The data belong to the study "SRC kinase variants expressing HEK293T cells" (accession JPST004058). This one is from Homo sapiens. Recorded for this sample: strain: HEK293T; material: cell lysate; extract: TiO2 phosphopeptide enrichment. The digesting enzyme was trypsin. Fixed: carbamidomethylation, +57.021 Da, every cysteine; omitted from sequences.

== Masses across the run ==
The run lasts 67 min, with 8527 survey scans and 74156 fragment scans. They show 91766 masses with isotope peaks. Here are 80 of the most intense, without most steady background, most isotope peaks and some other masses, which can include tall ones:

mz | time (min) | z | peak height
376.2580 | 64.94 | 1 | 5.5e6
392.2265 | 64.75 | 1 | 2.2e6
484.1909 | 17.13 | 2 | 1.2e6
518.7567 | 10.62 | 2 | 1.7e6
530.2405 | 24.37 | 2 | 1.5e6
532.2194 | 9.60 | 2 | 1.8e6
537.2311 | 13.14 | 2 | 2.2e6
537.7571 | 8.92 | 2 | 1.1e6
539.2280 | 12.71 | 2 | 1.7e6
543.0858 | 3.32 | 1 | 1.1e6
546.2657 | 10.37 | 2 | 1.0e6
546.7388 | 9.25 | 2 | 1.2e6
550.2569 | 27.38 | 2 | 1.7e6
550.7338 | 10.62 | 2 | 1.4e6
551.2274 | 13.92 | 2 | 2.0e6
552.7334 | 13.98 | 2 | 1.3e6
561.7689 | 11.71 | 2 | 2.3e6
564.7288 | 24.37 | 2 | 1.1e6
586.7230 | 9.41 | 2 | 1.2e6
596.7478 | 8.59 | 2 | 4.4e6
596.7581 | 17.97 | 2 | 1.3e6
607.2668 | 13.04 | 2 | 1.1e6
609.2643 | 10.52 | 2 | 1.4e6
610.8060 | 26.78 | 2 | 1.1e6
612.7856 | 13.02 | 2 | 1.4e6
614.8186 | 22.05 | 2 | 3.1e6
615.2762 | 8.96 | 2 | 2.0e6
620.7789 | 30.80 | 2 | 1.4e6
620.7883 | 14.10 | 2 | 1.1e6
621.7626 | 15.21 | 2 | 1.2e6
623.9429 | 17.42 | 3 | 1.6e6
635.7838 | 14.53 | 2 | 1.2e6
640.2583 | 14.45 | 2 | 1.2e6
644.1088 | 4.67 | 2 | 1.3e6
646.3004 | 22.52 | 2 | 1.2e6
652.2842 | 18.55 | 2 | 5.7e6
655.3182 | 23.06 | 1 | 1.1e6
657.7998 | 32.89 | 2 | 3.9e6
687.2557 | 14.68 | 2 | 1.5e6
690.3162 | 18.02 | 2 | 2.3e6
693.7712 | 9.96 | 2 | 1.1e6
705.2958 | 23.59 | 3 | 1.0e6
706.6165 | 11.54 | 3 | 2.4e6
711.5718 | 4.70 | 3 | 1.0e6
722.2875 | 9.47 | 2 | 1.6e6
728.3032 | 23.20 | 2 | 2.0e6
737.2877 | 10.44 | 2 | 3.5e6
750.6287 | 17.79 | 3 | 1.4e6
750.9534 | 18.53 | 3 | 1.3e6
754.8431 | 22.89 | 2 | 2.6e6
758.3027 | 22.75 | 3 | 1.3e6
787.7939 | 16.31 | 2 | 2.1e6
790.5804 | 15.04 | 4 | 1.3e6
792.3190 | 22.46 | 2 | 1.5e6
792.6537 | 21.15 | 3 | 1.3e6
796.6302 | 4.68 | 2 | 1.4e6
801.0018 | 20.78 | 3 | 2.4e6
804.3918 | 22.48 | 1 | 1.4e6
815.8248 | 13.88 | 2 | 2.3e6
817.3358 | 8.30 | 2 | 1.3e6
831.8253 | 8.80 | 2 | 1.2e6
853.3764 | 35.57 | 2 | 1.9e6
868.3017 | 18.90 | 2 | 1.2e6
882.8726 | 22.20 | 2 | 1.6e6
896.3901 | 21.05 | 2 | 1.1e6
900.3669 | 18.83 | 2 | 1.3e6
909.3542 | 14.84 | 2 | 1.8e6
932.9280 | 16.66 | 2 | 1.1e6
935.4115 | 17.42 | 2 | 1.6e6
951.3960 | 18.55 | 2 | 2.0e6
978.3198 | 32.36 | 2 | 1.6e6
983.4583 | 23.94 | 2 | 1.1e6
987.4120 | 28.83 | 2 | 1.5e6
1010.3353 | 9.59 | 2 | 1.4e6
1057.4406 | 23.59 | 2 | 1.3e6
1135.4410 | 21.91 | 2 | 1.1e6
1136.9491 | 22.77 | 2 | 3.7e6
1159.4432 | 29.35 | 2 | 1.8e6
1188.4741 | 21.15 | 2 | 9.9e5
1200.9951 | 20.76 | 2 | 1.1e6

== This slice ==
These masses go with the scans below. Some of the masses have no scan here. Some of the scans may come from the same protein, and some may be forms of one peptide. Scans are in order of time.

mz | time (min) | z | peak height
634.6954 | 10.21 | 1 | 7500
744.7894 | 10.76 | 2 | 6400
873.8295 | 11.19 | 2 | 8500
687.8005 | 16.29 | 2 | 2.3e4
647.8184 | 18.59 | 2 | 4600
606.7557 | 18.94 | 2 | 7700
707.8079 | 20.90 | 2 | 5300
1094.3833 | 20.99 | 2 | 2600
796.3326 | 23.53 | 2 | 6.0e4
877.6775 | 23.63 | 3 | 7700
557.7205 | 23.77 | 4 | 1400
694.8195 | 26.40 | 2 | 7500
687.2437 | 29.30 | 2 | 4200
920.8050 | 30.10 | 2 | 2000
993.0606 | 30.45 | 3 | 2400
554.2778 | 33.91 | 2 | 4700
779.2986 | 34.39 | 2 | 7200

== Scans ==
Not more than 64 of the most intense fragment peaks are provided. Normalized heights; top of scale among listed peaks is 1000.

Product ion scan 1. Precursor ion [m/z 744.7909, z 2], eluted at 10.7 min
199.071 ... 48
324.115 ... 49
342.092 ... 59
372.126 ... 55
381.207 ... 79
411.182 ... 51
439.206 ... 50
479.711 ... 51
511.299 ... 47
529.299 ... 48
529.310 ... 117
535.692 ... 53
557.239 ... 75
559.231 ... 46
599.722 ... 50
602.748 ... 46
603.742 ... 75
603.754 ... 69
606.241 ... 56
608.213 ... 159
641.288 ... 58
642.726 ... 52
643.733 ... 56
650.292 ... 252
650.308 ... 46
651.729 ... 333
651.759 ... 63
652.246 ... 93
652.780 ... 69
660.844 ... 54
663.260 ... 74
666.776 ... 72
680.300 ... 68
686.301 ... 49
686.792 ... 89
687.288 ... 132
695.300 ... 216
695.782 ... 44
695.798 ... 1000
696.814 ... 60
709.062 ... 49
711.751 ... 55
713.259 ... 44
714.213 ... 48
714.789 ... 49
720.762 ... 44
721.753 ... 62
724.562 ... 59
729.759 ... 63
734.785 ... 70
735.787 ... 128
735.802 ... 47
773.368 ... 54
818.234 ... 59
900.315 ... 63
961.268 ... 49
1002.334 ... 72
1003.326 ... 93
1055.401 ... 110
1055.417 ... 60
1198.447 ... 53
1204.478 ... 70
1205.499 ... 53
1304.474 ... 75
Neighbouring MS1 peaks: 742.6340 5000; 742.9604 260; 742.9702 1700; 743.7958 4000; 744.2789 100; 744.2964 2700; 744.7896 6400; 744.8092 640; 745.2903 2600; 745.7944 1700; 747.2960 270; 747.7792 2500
Interpretation: SVSCS[Phospho]DEDEKPR, probability 0.90
Peaks accounted for:
m/z 511.299: y4-H2O
m/z 529.310: y4
m/z 559.231: y9-H3PO4²⁺
m/z 602.748: y10-H3PO4²⁺
m/z 608.213: y9²⁺
m/z 642.726: y10-H2O²⁺
m/z 651.729: y10²⁺
m/z 695.798: precursor-H3PO4²⁺
m/z 773.368: y6
m/z 1055.401: y8
m/z 1204.478: y10-H3PO4

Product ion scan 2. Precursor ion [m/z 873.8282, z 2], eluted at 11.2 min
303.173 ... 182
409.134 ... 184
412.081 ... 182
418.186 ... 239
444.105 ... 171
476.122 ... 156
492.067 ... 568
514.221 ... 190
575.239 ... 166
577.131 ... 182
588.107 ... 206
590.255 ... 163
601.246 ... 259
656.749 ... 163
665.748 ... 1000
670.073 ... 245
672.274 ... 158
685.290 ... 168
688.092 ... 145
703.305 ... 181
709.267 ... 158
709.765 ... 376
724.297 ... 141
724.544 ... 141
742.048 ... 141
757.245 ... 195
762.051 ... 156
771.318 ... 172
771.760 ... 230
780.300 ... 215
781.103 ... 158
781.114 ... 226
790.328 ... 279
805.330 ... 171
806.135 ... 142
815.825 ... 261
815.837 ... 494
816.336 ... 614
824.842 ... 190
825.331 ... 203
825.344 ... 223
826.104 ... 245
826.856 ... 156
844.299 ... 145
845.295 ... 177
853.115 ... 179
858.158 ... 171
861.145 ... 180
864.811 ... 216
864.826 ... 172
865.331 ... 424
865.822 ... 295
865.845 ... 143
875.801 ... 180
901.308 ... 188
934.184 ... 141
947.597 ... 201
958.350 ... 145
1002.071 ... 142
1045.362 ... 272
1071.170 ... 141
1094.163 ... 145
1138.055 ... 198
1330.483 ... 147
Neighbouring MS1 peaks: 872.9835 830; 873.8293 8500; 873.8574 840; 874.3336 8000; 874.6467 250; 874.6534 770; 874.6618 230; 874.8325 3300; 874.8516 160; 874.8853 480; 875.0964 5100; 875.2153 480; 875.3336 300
Interpretation: VDDSPSTSGGSS[Phospho]DGDQR, probability 0.85; alternatively VDDSPSTSGGS[Phospho]SDGDQR, probability 0.10
Too few site-determining ions to place the modification firmly.
Fragments explained for the first candidate:
m/z 303.173: y2
m/z 514.221: b5
m/z 590.255: y5
m/z 601.246: b6
m/z 656.749: y13-H2O²⁺
m/z 665.748: y13²⁺
m/z 709.267: y14²⁺
m/z 757.245: y6
m/z 771.318: b8-H2O
m/z 824.842: precursor-H3PO4²⁺
m/z 825.344: precursor-H3PO4²⁺+i
m/z 844.299: y7
m/z 864.826: precursor-H2O²⁺
m/z 901.308: y8
m/z 1045.362: y10
m/z 1330.483: y13

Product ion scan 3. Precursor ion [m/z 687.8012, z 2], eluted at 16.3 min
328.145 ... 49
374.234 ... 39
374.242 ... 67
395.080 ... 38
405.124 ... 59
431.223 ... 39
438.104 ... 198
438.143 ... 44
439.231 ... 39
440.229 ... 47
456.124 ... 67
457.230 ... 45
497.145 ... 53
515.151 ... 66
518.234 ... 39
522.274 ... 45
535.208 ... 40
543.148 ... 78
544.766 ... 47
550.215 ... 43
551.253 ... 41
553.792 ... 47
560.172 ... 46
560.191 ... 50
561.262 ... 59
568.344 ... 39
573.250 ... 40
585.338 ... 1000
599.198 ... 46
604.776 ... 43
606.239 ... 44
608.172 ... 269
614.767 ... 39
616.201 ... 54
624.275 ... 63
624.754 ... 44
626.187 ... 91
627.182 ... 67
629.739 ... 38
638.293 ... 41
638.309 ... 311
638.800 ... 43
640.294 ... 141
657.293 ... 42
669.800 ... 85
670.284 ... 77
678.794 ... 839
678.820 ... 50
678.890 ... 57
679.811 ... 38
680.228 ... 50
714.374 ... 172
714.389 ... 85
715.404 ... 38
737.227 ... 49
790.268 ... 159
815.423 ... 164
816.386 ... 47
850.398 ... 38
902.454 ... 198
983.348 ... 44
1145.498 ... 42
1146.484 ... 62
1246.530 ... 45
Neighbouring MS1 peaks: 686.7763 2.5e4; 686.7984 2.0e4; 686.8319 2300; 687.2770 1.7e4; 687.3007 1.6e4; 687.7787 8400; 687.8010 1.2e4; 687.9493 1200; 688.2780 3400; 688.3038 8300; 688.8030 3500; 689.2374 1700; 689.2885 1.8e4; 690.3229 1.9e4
Interpretation: QTY[Phospho]STEPNNLK, probability 0.99
Peaks accounted for:
m/z 374.242: y3
m/z 439.231: int PNNL
m/z 456.124: b3-NH3
m/z 543.148: b4-NH3
m/z 560.172: b4
m/z 573.250: y9²⁺
m/z 585.338: y5
m/z 614.767: y10-H2O²⁺
m/z 638.800: precursor-H3PO4²⁺
m/z 678.794: precursor-H2O²⁺
m/z 714.374: y6
m/z 790.268: b6
m/z 815.423: y7
m/z 902.454: y8
m/z 983.348: b8-H2O
m/z 1145.498: y9
m/z 1246.530: y10

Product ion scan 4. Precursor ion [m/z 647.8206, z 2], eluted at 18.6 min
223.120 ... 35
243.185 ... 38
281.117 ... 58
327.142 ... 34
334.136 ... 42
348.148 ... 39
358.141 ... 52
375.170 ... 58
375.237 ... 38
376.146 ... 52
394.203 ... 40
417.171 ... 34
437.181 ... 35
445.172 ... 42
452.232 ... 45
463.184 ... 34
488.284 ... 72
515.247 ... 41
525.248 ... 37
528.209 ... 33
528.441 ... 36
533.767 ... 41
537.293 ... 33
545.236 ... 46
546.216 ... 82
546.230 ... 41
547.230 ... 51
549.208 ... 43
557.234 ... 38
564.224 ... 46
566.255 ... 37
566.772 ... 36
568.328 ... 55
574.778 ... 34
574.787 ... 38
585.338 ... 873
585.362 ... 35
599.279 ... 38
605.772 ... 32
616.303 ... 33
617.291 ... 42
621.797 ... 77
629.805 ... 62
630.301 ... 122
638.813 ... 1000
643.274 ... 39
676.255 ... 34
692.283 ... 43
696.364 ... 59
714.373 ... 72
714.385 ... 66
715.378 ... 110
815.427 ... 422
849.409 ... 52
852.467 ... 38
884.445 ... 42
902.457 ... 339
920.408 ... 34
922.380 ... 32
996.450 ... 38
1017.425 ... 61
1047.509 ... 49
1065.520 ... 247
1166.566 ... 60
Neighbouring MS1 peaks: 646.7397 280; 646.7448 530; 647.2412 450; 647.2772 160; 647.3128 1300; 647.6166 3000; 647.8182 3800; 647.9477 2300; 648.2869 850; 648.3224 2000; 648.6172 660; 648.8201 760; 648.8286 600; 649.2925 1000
Relative to scan 3, the neutral mass is about 79.96 Da lighter. Shared peaks include that scan's y5, y6, y7 and y8. Moved by the same mass: that scan's y9 to 1065.520, y10 to 1166.566.
Interpretation: QTYSTEPNNLK, probability 0.99
Peaks accounted for:
m/z 375.170: b3-H2O
m/z 376.146: b3-NH3
m/z 463.184: b4-NH3
m/z 488.284: y4
m/z 564.224: b5-NH3
m/z 574.787: y10-H2O²⁺
m/z 585.338: y5
m/z 638.813: precursor-H2O²⁺
m/z 692.283: b6-H2O
m/z 696.364: y6-H2O
m/z 714.373: y6
m/z 815.427: y7
m/z 884.445: y8-H2O
m/z 902.457: y8
m/z 1017.425: b9-H2O
m/z 1047.509: y9-H2O
m/z 1065.520: y9
m/z 1166.566: y10

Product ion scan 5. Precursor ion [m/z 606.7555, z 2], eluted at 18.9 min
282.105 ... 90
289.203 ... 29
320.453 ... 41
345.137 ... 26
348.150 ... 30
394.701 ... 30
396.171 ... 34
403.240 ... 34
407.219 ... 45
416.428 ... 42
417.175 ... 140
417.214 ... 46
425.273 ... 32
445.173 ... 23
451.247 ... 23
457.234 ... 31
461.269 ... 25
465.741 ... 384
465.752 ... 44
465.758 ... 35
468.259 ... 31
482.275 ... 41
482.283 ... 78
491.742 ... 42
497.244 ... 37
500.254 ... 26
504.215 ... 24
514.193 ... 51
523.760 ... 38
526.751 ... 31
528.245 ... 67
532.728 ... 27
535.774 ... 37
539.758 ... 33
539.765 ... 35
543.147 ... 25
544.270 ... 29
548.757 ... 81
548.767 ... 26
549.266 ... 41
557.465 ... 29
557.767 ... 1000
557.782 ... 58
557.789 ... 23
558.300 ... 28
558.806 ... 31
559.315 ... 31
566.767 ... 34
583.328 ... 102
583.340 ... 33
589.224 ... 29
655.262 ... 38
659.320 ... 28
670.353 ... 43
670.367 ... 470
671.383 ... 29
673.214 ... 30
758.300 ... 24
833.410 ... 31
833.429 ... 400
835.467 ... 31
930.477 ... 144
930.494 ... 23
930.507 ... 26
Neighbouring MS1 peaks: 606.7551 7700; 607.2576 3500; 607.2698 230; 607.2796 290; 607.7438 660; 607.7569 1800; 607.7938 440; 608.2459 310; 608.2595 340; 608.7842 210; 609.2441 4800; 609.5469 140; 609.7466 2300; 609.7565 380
Interpretation: S[Phospho]DPYSTGHLR, probability 0.99
Peaks accounted for:
m/z 282.105: b3-H3PO4
m/z 417.214: y7²⁺
m/z 445.173: b4-H3PO4
m/z 457.234: y8-NH3²⁺
m/z 465.741: y8²⁺
m/z 482.283: y4
m/z 543.147: b4
m/z 557.767: precursor-H3PO4²⁺
m/z 583.328: y5
m/z 670.367: y6
m/z 833.429: y7
m/z 930.477: y8

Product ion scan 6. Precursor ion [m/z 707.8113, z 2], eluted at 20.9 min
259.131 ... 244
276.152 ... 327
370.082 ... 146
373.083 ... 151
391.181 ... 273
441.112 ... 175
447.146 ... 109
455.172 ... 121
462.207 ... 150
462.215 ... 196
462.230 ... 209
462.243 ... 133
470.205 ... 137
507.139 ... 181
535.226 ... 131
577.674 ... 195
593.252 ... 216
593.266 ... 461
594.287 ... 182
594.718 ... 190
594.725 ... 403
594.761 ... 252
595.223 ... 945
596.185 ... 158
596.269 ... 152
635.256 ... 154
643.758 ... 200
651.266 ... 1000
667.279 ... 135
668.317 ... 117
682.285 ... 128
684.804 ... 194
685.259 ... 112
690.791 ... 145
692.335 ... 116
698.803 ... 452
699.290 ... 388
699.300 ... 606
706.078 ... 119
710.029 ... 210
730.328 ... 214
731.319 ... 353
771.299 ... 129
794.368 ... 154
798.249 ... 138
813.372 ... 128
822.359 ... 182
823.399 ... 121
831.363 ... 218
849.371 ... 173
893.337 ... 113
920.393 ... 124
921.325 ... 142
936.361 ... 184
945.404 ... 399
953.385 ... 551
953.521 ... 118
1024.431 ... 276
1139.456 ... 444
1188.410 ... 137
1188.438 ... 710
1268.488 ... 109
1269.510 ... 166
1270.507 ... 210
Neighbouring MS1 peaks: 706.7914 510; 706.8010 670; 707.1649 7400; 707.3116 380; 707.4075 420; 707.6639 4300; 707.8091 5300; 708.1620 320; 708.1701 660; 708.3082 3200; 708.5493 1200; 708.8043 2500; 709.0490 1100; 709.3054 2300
Interpretation: LIY[Phospho]NTHMADEK, probability 0.99
Peaks accounted for:
m/z 259.131: y2-NH3
m/z 276.152: y2
m/z 391.181: y3
m/z 455.172: int HMAD
m/z 462.215: y4
m/z 470.205: b3
m/z 593.266: y5
m/z 594.725: y9²⁺
m/z 596.185: int Y[Phospho]NTH
m/z 651.266: y10²⁺
m/z 667.279: b5-H2O
m/z 698.803: precursor-H2O²⁺
m/z 699.290: precursor-NH3²⁺
m/z 699.300: precursor-H2O²⁺+i
m/z 730.328: y6
m/z 813.372: y7-H2O
m/z 822.359: b6
m/z 831.363: y7
m/z 936.361: b7-NH3
m/z 945.404: y8
m/z 953.385: b7
m/z 1024.431: b8
m/z 1139.456: b9
m/z 1188.438: y9
m/z 1268.488: b10

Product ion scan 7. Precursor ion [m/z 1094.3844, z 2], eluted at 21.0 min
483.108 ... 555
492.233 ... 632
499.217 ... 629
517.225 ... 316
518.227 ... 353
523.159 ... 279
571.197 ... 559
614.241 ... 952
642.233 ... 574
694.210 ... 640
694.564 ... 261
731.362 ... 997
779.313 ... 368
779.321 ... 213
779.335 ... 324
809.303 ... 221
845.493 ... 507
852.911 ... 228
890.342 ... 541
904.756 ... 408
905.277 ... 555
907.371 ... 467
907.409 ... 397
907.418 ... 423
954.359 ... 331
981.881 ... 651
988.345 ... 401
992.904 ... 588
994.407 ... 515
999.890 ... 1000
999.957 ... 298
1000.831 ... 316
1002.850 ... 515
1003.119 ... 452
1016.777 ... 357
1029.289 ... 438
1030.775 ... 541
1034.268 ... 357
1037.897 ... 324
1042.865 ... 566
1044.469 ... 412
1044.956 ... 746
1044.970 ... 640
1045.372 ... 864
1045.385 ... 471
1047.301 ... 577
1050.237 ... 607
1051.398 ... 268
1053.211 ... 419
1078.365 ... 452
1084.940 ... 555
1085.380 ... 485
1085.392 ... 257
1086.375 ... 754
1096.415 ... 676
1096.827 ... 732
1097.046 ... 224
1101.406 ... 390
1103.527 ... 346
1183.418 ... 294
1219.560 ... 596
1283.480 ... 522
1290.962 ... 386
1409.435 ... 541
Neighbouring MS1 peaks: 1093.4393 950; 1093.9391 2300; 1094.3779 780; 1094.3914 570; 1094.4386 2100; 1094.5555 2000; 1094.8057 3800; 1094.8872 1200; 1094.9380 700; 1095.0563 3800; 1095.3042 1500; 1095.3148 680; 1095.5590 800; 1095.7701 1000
Interpretation: SQSDVDFQSCESCS[Phospho]NSDR, probability 0.35; alternatively SQSDVDFQSCESCSNS[Phospho]DR, probability 0.30; alternatively SQSDVDFQSCES[Phospho]CSNSDR, probability 0.20
Too few site-determining ions to place the modification firmly.
Fragments explained for the first candidate:
m/z 499.217: b5-H2O
m/z 517.225: b5
m/z 614.241: b6-H2O
m/z 779.321: b7
m/z 890.342: b8-NH3
m/z 905.277: y7
m/z 907.371: b8
m/z 994.407: b9
m/z 1045.385: precursor-H3PO4²⁺
m/z 1085.380: precursor-H2O²⁺
m/z 1183.418: y10-H3PO4
m/z 1283.480: b11
m/z 1409.435: y11

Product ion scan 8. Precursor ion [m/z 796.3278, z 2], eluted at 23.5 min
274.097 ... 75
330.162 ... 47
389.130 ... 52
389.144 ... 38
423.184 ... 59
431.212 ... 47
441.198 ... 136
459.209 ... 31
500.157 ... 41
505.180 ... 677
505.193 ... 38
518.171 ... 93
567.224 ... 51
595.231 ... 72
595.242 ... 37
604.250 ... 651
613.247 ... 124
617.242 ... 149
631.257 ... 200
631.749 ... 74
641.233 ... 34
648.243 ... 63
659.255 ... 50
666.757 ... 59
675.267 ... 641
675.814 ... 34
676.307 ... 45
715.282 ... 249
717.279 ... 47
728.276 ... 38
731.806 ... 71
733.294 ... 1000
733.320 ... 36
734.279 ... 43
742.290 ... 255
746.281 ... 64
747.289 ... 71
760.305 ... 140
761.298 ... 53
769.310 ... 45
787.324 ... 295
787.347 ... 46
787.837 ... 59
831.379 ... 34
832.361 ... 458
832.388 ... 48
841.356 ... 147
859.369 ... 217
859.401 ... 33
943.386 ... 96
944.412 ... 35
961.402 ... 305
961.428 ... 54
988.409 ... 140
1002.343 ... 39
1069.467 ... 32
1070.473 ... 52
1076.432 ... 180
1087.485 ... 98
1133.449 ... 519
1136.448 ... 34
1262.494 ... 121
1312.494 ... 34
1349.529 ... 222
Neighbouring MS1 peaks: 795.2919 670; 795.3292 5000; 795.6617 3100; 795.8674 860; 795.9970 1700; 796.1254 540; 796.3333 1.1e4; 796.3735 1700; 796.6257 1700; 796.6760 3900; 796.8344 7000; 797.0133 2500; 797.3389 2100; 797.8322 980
Interpretation: EISEGDEVEVY[Phospho]SR, probability 0.99
Peaks accounted for:
m/z 330.162: b3
m/z 389.130: int SEGD
m/z 431.212: a4
m/z 441.198: b4-H2O
m/z 459.209: b4
m/z 505.180: y3
m/z 567.224: y9²⁺
m/z 604.250: y4
m/z 613.247: b6-H2O
m/z 631.257: b6
m/z 631.749: y10²⁺
m/z 666.757: y11-NH3²⁺
m/z 675.267: y11²⁺
m/z 715.282: y5-H2O
m/z 731.806: y12²⁺
m/z 733.294: y5
m/z 742.290: b7-H2O
m/z 760.305: b7
m/z 787.324: precursor-H2O²⁺
m/z 832.361: y6
m/z 841.356: b8-H2O
m/z 859.369: b8
m/z 943.386: y7-H2O
m/z 961.402: y7
m/z 988.409: b9
m/z 1069.467: b10-H2O
m/z 1076.432: y8
m/z 1087.485: b10
m/z 1133.449: y9
m/z 1262.494: y10
m/z 1312.494: b11-H2O
m/z 1349.529: y11

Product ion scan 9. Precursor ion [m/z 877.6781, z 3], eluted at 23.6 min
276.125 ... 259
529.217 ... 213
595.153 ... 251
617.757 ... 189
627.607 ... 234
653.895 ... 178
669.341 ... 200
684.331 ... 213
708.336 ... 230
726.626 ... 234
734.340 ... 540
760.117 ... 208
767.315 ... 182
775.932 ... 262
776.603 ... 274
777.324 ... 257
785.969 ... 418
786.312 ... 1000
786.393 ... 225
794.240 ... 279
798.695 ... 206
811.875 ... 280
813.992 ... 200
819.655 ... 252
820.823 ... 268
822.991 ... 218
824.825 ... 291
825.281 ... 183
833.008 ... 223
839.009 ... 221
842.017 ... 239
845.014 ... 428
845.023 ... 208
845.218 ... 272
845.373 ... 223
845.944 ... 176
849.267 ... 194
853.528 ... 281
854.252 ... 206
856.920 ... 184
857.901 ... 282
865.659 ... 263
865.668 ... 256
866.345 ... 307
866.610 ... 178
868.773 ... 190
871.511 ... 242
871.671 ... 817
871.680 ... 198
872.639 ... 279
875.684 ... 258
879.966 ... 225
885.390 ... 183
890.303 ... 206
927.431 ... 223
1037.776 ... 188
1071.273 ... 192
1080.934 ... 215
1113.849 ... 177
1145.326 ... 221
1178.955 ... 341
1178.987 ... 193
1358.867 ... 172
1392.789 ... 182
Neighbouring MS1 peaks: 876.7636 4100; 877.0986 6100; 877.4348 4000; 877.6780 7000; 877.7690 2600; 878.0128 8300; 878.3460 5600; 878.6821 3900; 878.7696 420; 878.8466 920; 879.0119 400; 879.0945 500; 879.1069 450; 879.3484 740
Interpretation: no confident match

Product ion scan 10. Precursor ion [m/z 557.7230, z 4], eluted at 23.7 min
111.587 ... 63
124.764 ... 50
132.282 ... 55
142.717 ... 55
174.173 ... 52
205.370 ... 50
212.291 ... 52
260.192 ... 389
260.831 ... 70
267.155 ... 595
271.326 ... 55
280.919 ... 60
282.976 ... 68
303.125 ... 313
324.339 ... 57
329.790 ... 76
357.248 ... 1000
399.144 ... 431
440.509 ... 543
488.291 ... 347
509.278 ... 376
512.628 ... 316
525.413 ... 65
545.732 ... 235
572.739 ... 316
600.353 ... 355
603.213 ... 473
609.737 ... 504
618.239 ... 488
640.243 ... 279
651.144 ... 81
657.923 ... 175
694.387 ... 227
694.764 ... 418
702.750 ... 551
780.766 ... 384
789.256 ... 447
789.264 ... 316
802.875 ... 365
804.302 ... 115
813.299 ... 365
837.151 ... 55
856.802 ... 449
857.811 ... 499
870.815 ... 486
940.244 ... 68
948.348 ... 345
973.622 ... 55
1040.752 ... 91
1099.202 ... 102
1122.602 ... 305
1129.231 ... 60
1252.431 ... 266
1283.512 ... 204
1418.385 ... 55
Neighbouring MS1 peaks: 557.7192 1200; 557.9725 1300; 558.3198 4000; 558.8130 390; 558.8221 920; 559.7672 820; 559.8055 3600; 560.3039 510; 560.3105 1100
Interpretation: T[Phospho]HHCSEEKEDEDYMPIK, probability 0.55; alternatively THHCS[Phospho]EEKEDEDYMPIK, probability 0.25; alternatively THHCSEEKEDEDY[Phospho]MPIK, probability 0.10
Too few site-determining ions to place the modification firmly.
Fragments explained for the first candidate:
m/z 260.192: y2
m/z 357.248: y3
m/z 488.291: y4
m/z 618.239: b10-H3PO4²⁺
m/z 780.766: b12-NH3²⁺
m/z 789.264: b12²⁺

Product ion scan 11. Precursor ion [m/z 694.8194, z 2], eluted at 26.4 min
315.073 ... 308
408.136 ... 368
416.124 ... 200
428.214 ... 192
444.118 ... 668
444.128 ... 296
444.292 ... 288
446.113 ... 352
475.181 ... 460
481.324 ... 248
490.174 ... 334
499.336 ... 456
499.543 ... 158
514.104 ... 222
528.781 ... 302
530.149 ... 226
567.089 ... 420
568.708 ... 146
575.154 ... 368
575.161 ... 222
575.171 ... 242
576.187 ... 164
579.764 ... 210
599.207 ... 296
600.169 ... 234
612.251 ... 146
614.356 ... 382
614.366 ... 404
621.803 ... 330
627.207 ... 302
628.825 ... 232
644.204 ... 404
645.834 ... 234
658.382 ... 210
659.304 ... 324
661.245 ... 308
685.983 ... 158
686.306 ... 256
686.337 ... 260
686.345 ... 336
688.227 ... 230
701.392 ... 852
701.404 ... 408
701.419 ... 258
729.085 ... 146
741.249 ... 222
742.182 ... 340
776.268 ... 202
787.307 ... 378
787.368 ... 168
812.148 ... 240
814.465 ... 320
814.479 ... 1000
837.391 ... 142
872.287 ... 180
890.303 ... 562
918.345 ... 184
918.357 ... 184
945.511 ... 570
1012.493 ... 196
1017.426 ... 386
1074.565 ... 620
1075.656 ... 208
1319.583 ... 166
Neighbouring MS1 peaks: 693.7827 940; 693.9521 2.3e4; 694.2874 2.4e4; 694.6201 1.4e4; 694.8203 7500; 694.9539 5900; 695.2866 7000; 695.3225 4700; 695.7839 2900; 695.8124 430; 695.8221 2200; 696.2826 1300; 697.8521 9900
Interpretation: AY[Phospho]EMLSDPVKR, probability 0.99
Peaks accounted for:
m/z 315.073: b2
m/z 416.124: a3
m/z 444.118: b3
m/z 481.324: y4-H2O
m/z 499.336: y4
m/z 528.781: y9-H2O²⁺
m/z 575.154: b4
m/z 614.366: y5
m/z 645.834: precursor-H3PO4²⁺
m/z 659.304: y10²⁺
m/z 686.306: precursor-NH3²⁺
m/z 701.392: y6
m/z 814.479: y7
m/z 872.287: b7-H2O
m/z 890.303: b7
m/z 945.511: y8
m/z 1074.565: y9

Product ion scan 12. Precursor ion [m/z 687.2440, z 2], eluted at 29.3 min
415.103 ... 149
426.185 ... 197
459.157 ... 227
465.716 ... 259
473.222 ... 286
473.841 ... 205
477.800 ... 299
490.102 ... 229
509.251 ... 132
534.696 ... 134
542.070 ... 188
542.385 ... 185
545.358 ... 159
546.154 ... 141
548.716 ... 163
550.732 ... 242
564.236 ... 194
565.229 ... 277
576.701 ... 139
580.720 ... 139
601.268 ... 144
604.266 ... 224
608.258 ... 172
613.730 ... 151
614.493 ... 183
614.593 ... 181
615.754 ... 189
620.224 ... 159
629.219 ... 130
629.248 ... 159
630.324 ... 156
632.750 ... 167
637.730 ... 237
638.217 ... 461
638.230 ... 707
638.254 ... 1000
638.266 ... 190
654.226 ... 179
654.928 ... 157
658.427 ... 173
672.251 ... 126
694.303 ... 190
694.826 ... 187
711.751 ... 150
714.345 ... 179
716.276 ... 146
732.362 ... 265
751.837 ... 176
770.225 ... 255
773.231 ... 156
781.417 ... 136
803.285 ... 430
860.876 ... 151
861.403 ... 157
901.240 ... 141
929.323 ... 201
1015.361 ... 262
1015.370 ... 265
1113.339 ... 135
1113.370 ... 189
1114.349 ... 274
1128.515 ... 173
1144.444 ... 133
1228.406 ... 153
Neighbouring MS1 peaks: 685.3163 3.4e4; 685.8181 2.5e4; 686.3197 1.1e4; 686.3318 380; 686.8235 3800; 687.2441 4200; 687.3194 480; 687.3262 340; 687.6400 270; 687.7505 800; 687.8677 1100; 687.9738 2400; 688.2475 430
Interpretation: DS[Phospho]DDEKMPDLE, probability 0.99
Peaks accounted for:
m/z 415.103: b4-H3PO4
m/z 473.222: y4
m/z 604.266: y5
m/z 638.254: precursor-H3PO4²⁺
m/z 672.251: b6-H3PO4
m/z 714.345: y6-H2O
m/z 732.362: y6
m/z 770.225: b6
m/z 803.285: b7-H3PO4
m/z 861.403: y7
m/z 1015.370: b9-H3PO4
m/z 1113.339: b9

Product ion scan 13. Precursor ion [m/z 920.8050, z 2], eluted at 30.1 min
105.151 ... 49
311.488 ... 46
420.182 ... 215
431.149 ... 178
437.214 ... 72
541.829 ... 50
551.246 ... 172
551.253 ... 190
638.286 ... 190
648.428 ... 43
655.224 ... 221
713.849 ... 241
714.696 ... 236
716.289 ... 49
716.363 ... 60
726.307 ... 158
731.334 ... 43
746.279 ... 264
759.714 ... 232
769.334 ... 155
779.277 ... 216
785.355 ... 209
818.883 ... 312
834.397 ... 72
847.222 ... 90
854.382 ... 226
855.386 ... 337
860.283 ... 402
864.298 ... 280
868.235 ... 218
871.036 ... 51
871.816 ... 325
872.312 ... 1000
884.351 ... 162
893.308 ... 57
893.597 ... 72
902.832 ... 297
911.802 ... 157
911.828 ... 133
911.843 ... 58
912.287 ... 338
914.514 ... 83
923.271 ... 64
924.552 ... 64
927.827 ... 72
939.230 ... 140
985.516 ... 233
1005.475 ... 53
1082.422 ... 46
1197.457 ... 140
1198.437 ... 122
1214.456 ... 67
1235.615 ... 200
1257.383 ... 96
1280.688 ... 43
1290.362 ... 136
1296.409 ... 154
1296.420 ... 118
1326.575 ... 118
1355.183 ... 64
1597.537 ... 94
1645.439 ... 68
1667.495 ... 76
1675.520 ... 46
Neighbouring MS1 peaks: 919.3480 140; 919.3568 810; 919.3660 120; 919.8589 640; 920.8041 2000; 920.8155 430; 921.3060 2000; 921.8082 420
Interpretation: WEDDS[Phospho]DEDMSNFDR, probability 0.99
Peaks accounted for:
m/z 420.182: y3-NH3
m/z 431.149: b3
m/z 437.214: y3
m/z 551.253: y4
m/z 638.286: y5
m/z 769.334: y6
m/z 871.816: precursor-H3PO4²⁺
m/z 884.351: y7
m/z 911.802: precursor-H2O²⁺
m/z 912.287: precursor-NH3²⁺
m/z 939.230: b7-H2O
m/z 1197.457: y10-H3PO4
m/z 1290.362: b10

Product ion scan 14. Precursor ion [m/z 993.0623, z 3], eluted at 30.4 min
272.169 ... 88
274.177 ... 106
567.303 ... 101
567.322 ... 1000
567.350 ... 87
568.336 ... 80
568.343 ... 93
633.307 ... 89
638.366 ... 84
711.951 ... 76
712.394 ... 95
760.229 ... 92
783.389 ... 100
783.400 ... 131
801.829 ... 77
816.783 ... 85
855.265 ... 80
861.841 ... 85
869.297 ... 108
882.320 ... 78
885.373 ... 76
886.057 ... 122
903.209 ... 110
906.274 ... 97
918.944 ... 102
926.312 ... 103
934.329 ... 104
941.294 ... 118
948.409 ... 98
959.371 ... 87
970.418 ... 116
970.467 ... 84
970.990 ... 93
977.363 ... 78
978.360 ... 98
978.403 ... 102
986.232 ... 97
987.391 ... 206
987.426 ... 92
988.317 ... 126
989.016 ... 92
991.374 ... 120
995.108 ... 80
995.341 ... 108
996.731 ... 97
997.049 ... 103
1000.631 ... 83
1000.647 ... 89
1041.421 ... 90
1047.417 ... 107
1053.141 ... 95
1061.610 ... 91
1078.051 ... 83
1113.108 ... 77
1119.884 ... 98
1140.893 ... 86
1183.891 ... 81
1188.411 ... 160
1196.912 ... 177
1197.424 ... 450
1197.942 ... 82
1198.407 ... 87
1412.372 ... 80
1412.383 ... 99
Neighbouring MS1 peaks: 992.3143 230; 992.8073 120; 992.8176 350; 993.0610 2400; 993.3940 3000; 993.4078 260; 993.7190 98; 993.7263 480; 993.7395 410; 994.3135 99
Interpretation: MCY[Phospho]QCESEDEPQADGSGLTTAPPTPR, probability 0.45; alternatively MCYQCES[Phospho]EDEPQADGSGLTTAPPTPR, probability 0.10
Too few site-determining ions to place the modification firmly.
Fragments explained for the first candidate:
m/z 272.169: y2
m/z 567.322: y5
m/z 638.366: y6
m/z 783.400: y16²⁺
m/z 987.391: precursor-NH3³⁺
m/z 1412.383: b10

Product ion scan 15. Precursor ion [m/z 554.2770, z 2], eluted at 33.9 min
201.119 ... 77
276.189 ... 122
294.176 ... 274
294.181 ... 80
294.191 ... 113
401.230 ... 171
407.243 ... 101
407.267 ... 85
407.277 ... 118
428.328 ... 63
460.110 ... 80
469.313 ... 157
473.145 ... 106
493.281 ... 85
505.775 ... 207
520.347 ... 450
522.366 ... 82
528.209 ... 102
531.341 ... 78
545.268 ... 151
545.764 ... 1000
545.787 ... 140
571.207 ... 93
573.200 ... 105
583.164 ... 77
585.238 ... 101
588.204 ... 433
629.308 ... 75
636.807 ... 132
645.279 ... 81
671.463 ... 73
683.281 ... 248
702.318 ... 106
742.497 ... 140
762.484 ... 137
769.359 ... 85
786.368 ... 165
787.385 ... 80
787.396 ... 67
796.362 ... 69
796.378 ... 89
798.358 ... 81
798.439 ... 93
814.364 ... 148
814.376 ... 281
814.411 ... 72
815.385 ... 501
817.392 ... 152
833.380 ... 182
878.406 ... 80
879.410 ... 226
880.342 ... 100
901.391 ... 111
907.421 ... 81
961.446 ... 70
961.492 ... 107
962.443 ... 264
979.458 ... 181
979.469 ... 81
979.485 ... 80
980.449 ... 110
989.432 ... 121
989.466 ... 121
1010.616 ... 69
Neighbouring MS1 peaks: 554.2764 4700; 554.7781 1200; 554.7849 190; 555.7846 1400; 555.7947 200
Interpretation: KTY[Phospho]DLLFK, probability 0.99
Peaks accounted for:
m/z 294.181: y2
m/z 407.267: y3
m/z 460.110: int TY[Phospho]D
m/z 520.347: y4
m/z 545.268: precursor-H2O²⁺
m/z 545.764: precursor-NH3²⁺
m/z 573.200: int TY[Phospho]DL
m/z 588.204: b4
m/z 683.281: b5-H2O
m/z 796.362: b6-H2O
m/z 814.376: b6
m/z 878.406: y6
m/z 961.446: b7
m/z 979.458: y7

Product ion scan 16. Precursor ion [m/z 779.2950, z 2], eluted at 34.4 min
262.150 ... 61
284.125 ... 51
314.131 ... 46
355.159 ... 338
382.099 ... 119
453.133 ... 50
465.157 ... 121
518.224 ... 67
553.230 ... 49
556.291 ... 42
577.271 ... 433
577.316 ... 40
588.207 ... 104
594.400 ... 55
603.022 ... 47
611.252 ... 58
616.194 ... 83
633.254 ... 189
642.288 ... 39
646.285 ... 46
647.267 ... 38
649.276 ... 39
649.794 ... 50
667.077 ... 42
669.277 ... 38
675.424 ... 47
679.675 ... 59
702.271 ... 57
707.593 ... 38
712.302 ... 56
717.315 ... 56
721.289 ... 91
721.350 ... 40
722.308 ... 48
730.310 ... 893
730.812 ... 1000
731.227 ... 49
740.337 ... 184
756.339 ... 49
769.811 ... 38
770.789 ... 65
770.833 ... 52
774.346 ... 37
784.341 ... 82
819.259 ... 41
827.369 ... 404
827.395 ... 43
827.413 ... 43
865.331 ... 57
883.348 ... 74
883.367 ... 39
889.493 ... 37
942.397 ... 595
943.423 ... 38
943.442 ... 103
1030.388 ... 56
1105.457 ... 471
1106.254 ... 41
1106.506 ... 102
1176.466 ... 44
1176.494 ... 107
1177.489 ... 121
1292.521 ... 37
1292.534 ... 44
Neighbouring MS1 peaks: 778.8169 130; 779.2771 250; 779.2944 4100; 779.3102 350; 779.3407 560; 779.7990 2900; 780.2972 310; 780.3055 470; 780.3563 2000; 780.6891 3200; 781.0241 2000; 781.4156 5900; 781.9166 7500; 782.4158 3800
Interpretation: S[Phospho]VDAYDSYWESR, probability 0.99
Peaks accounted for:
m/z 262.150: y2
m/z 284.125: b3-H3PO4
m/z 355.159: b4-H3PO4
m/z 382.099: b3
m/z 453.133: b4
m/z 465.157: int DAYD
m/z 518.224: b5-H3PO4
m/z 553.230: y8²⁺
m/z 577.271: y4
m/z 588.207: a5
m/z 616.194: b5
m/z 633.254: b6-H3PO4
m/z 730.310: precursor-H3PO4²⁺
m/z 730.812: precursor-H3PO4²⁺+i
m/z 731.227: b6
m/z 740.337: y5
m/z 770.789: precursor-NH3²⁺
m/z 827.369: y6
m/z 883.348: b8-H3PO4
m/z 942.397: y7
m/z 1105.457: y8
m/z 1176.494: y9
m/z 1177.489: y9+i

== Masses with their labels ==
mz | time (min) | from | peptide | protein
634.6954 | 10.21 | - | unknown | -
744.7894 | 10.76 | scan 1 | SVSCS[Phospho]DEDEKPR | EMSY
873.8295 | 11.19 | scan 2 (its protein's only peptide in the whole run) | VDDSPSTSGGSS[Phospho]DGDQR (site uncertain) | UBE2E2 (rests on one peptide)
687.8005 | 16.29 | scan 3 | QTY[Phospho]STEPNNLK | RPL28
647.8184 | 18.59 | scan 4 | QTYSTEPNNLK | RPL28
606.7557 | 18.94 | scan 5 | S[Phospho]DPYSTGHLR | BRD4
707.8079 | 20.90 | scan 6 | LIY[Phospho]NTHMADEK | CKAP5
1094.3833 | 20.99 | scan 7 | SQSDVDFQSCESCS[Phospho]NSDR (site uncertain) | USP33
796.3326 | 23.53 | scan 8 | EISEGDEVEVY[Phospho]SR | FXR1
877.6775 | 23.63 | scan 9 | unknown | -
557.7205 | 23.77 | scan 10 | T[Phospho]HHCSEEKEDEDYMPIK (site uncertain) | PPIL4
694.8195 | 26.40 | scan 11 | AY[Phospho]EMLSDPVKR | DNAJC2
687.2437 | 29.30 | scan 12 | DS[Phospho]DDEKMPDLE | PTGES3
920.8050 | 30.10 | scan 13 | WEDDS[Phospho]DEDMSNFDR | PTGES3
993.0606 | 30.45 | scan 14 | MCY[Phospho]QCESEDEPQADGSGLTTAPPTPR (only a guess) | VEZT, if the peptide is right
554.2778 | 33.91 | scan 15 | KTY[Phospho]DLLFK | RAB10
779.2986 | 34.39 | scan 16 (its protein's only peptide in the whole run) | S[Phospho]VDAYDSYWESR | SPATA2 (rests on one peptide)

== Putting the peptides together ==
- Scans 12 and 13: 2 peptides of Prostaglandin E synthase 3 (PTGES3, Q15185). These scans cover residues 109-122 and 150-160 of its 160 residues.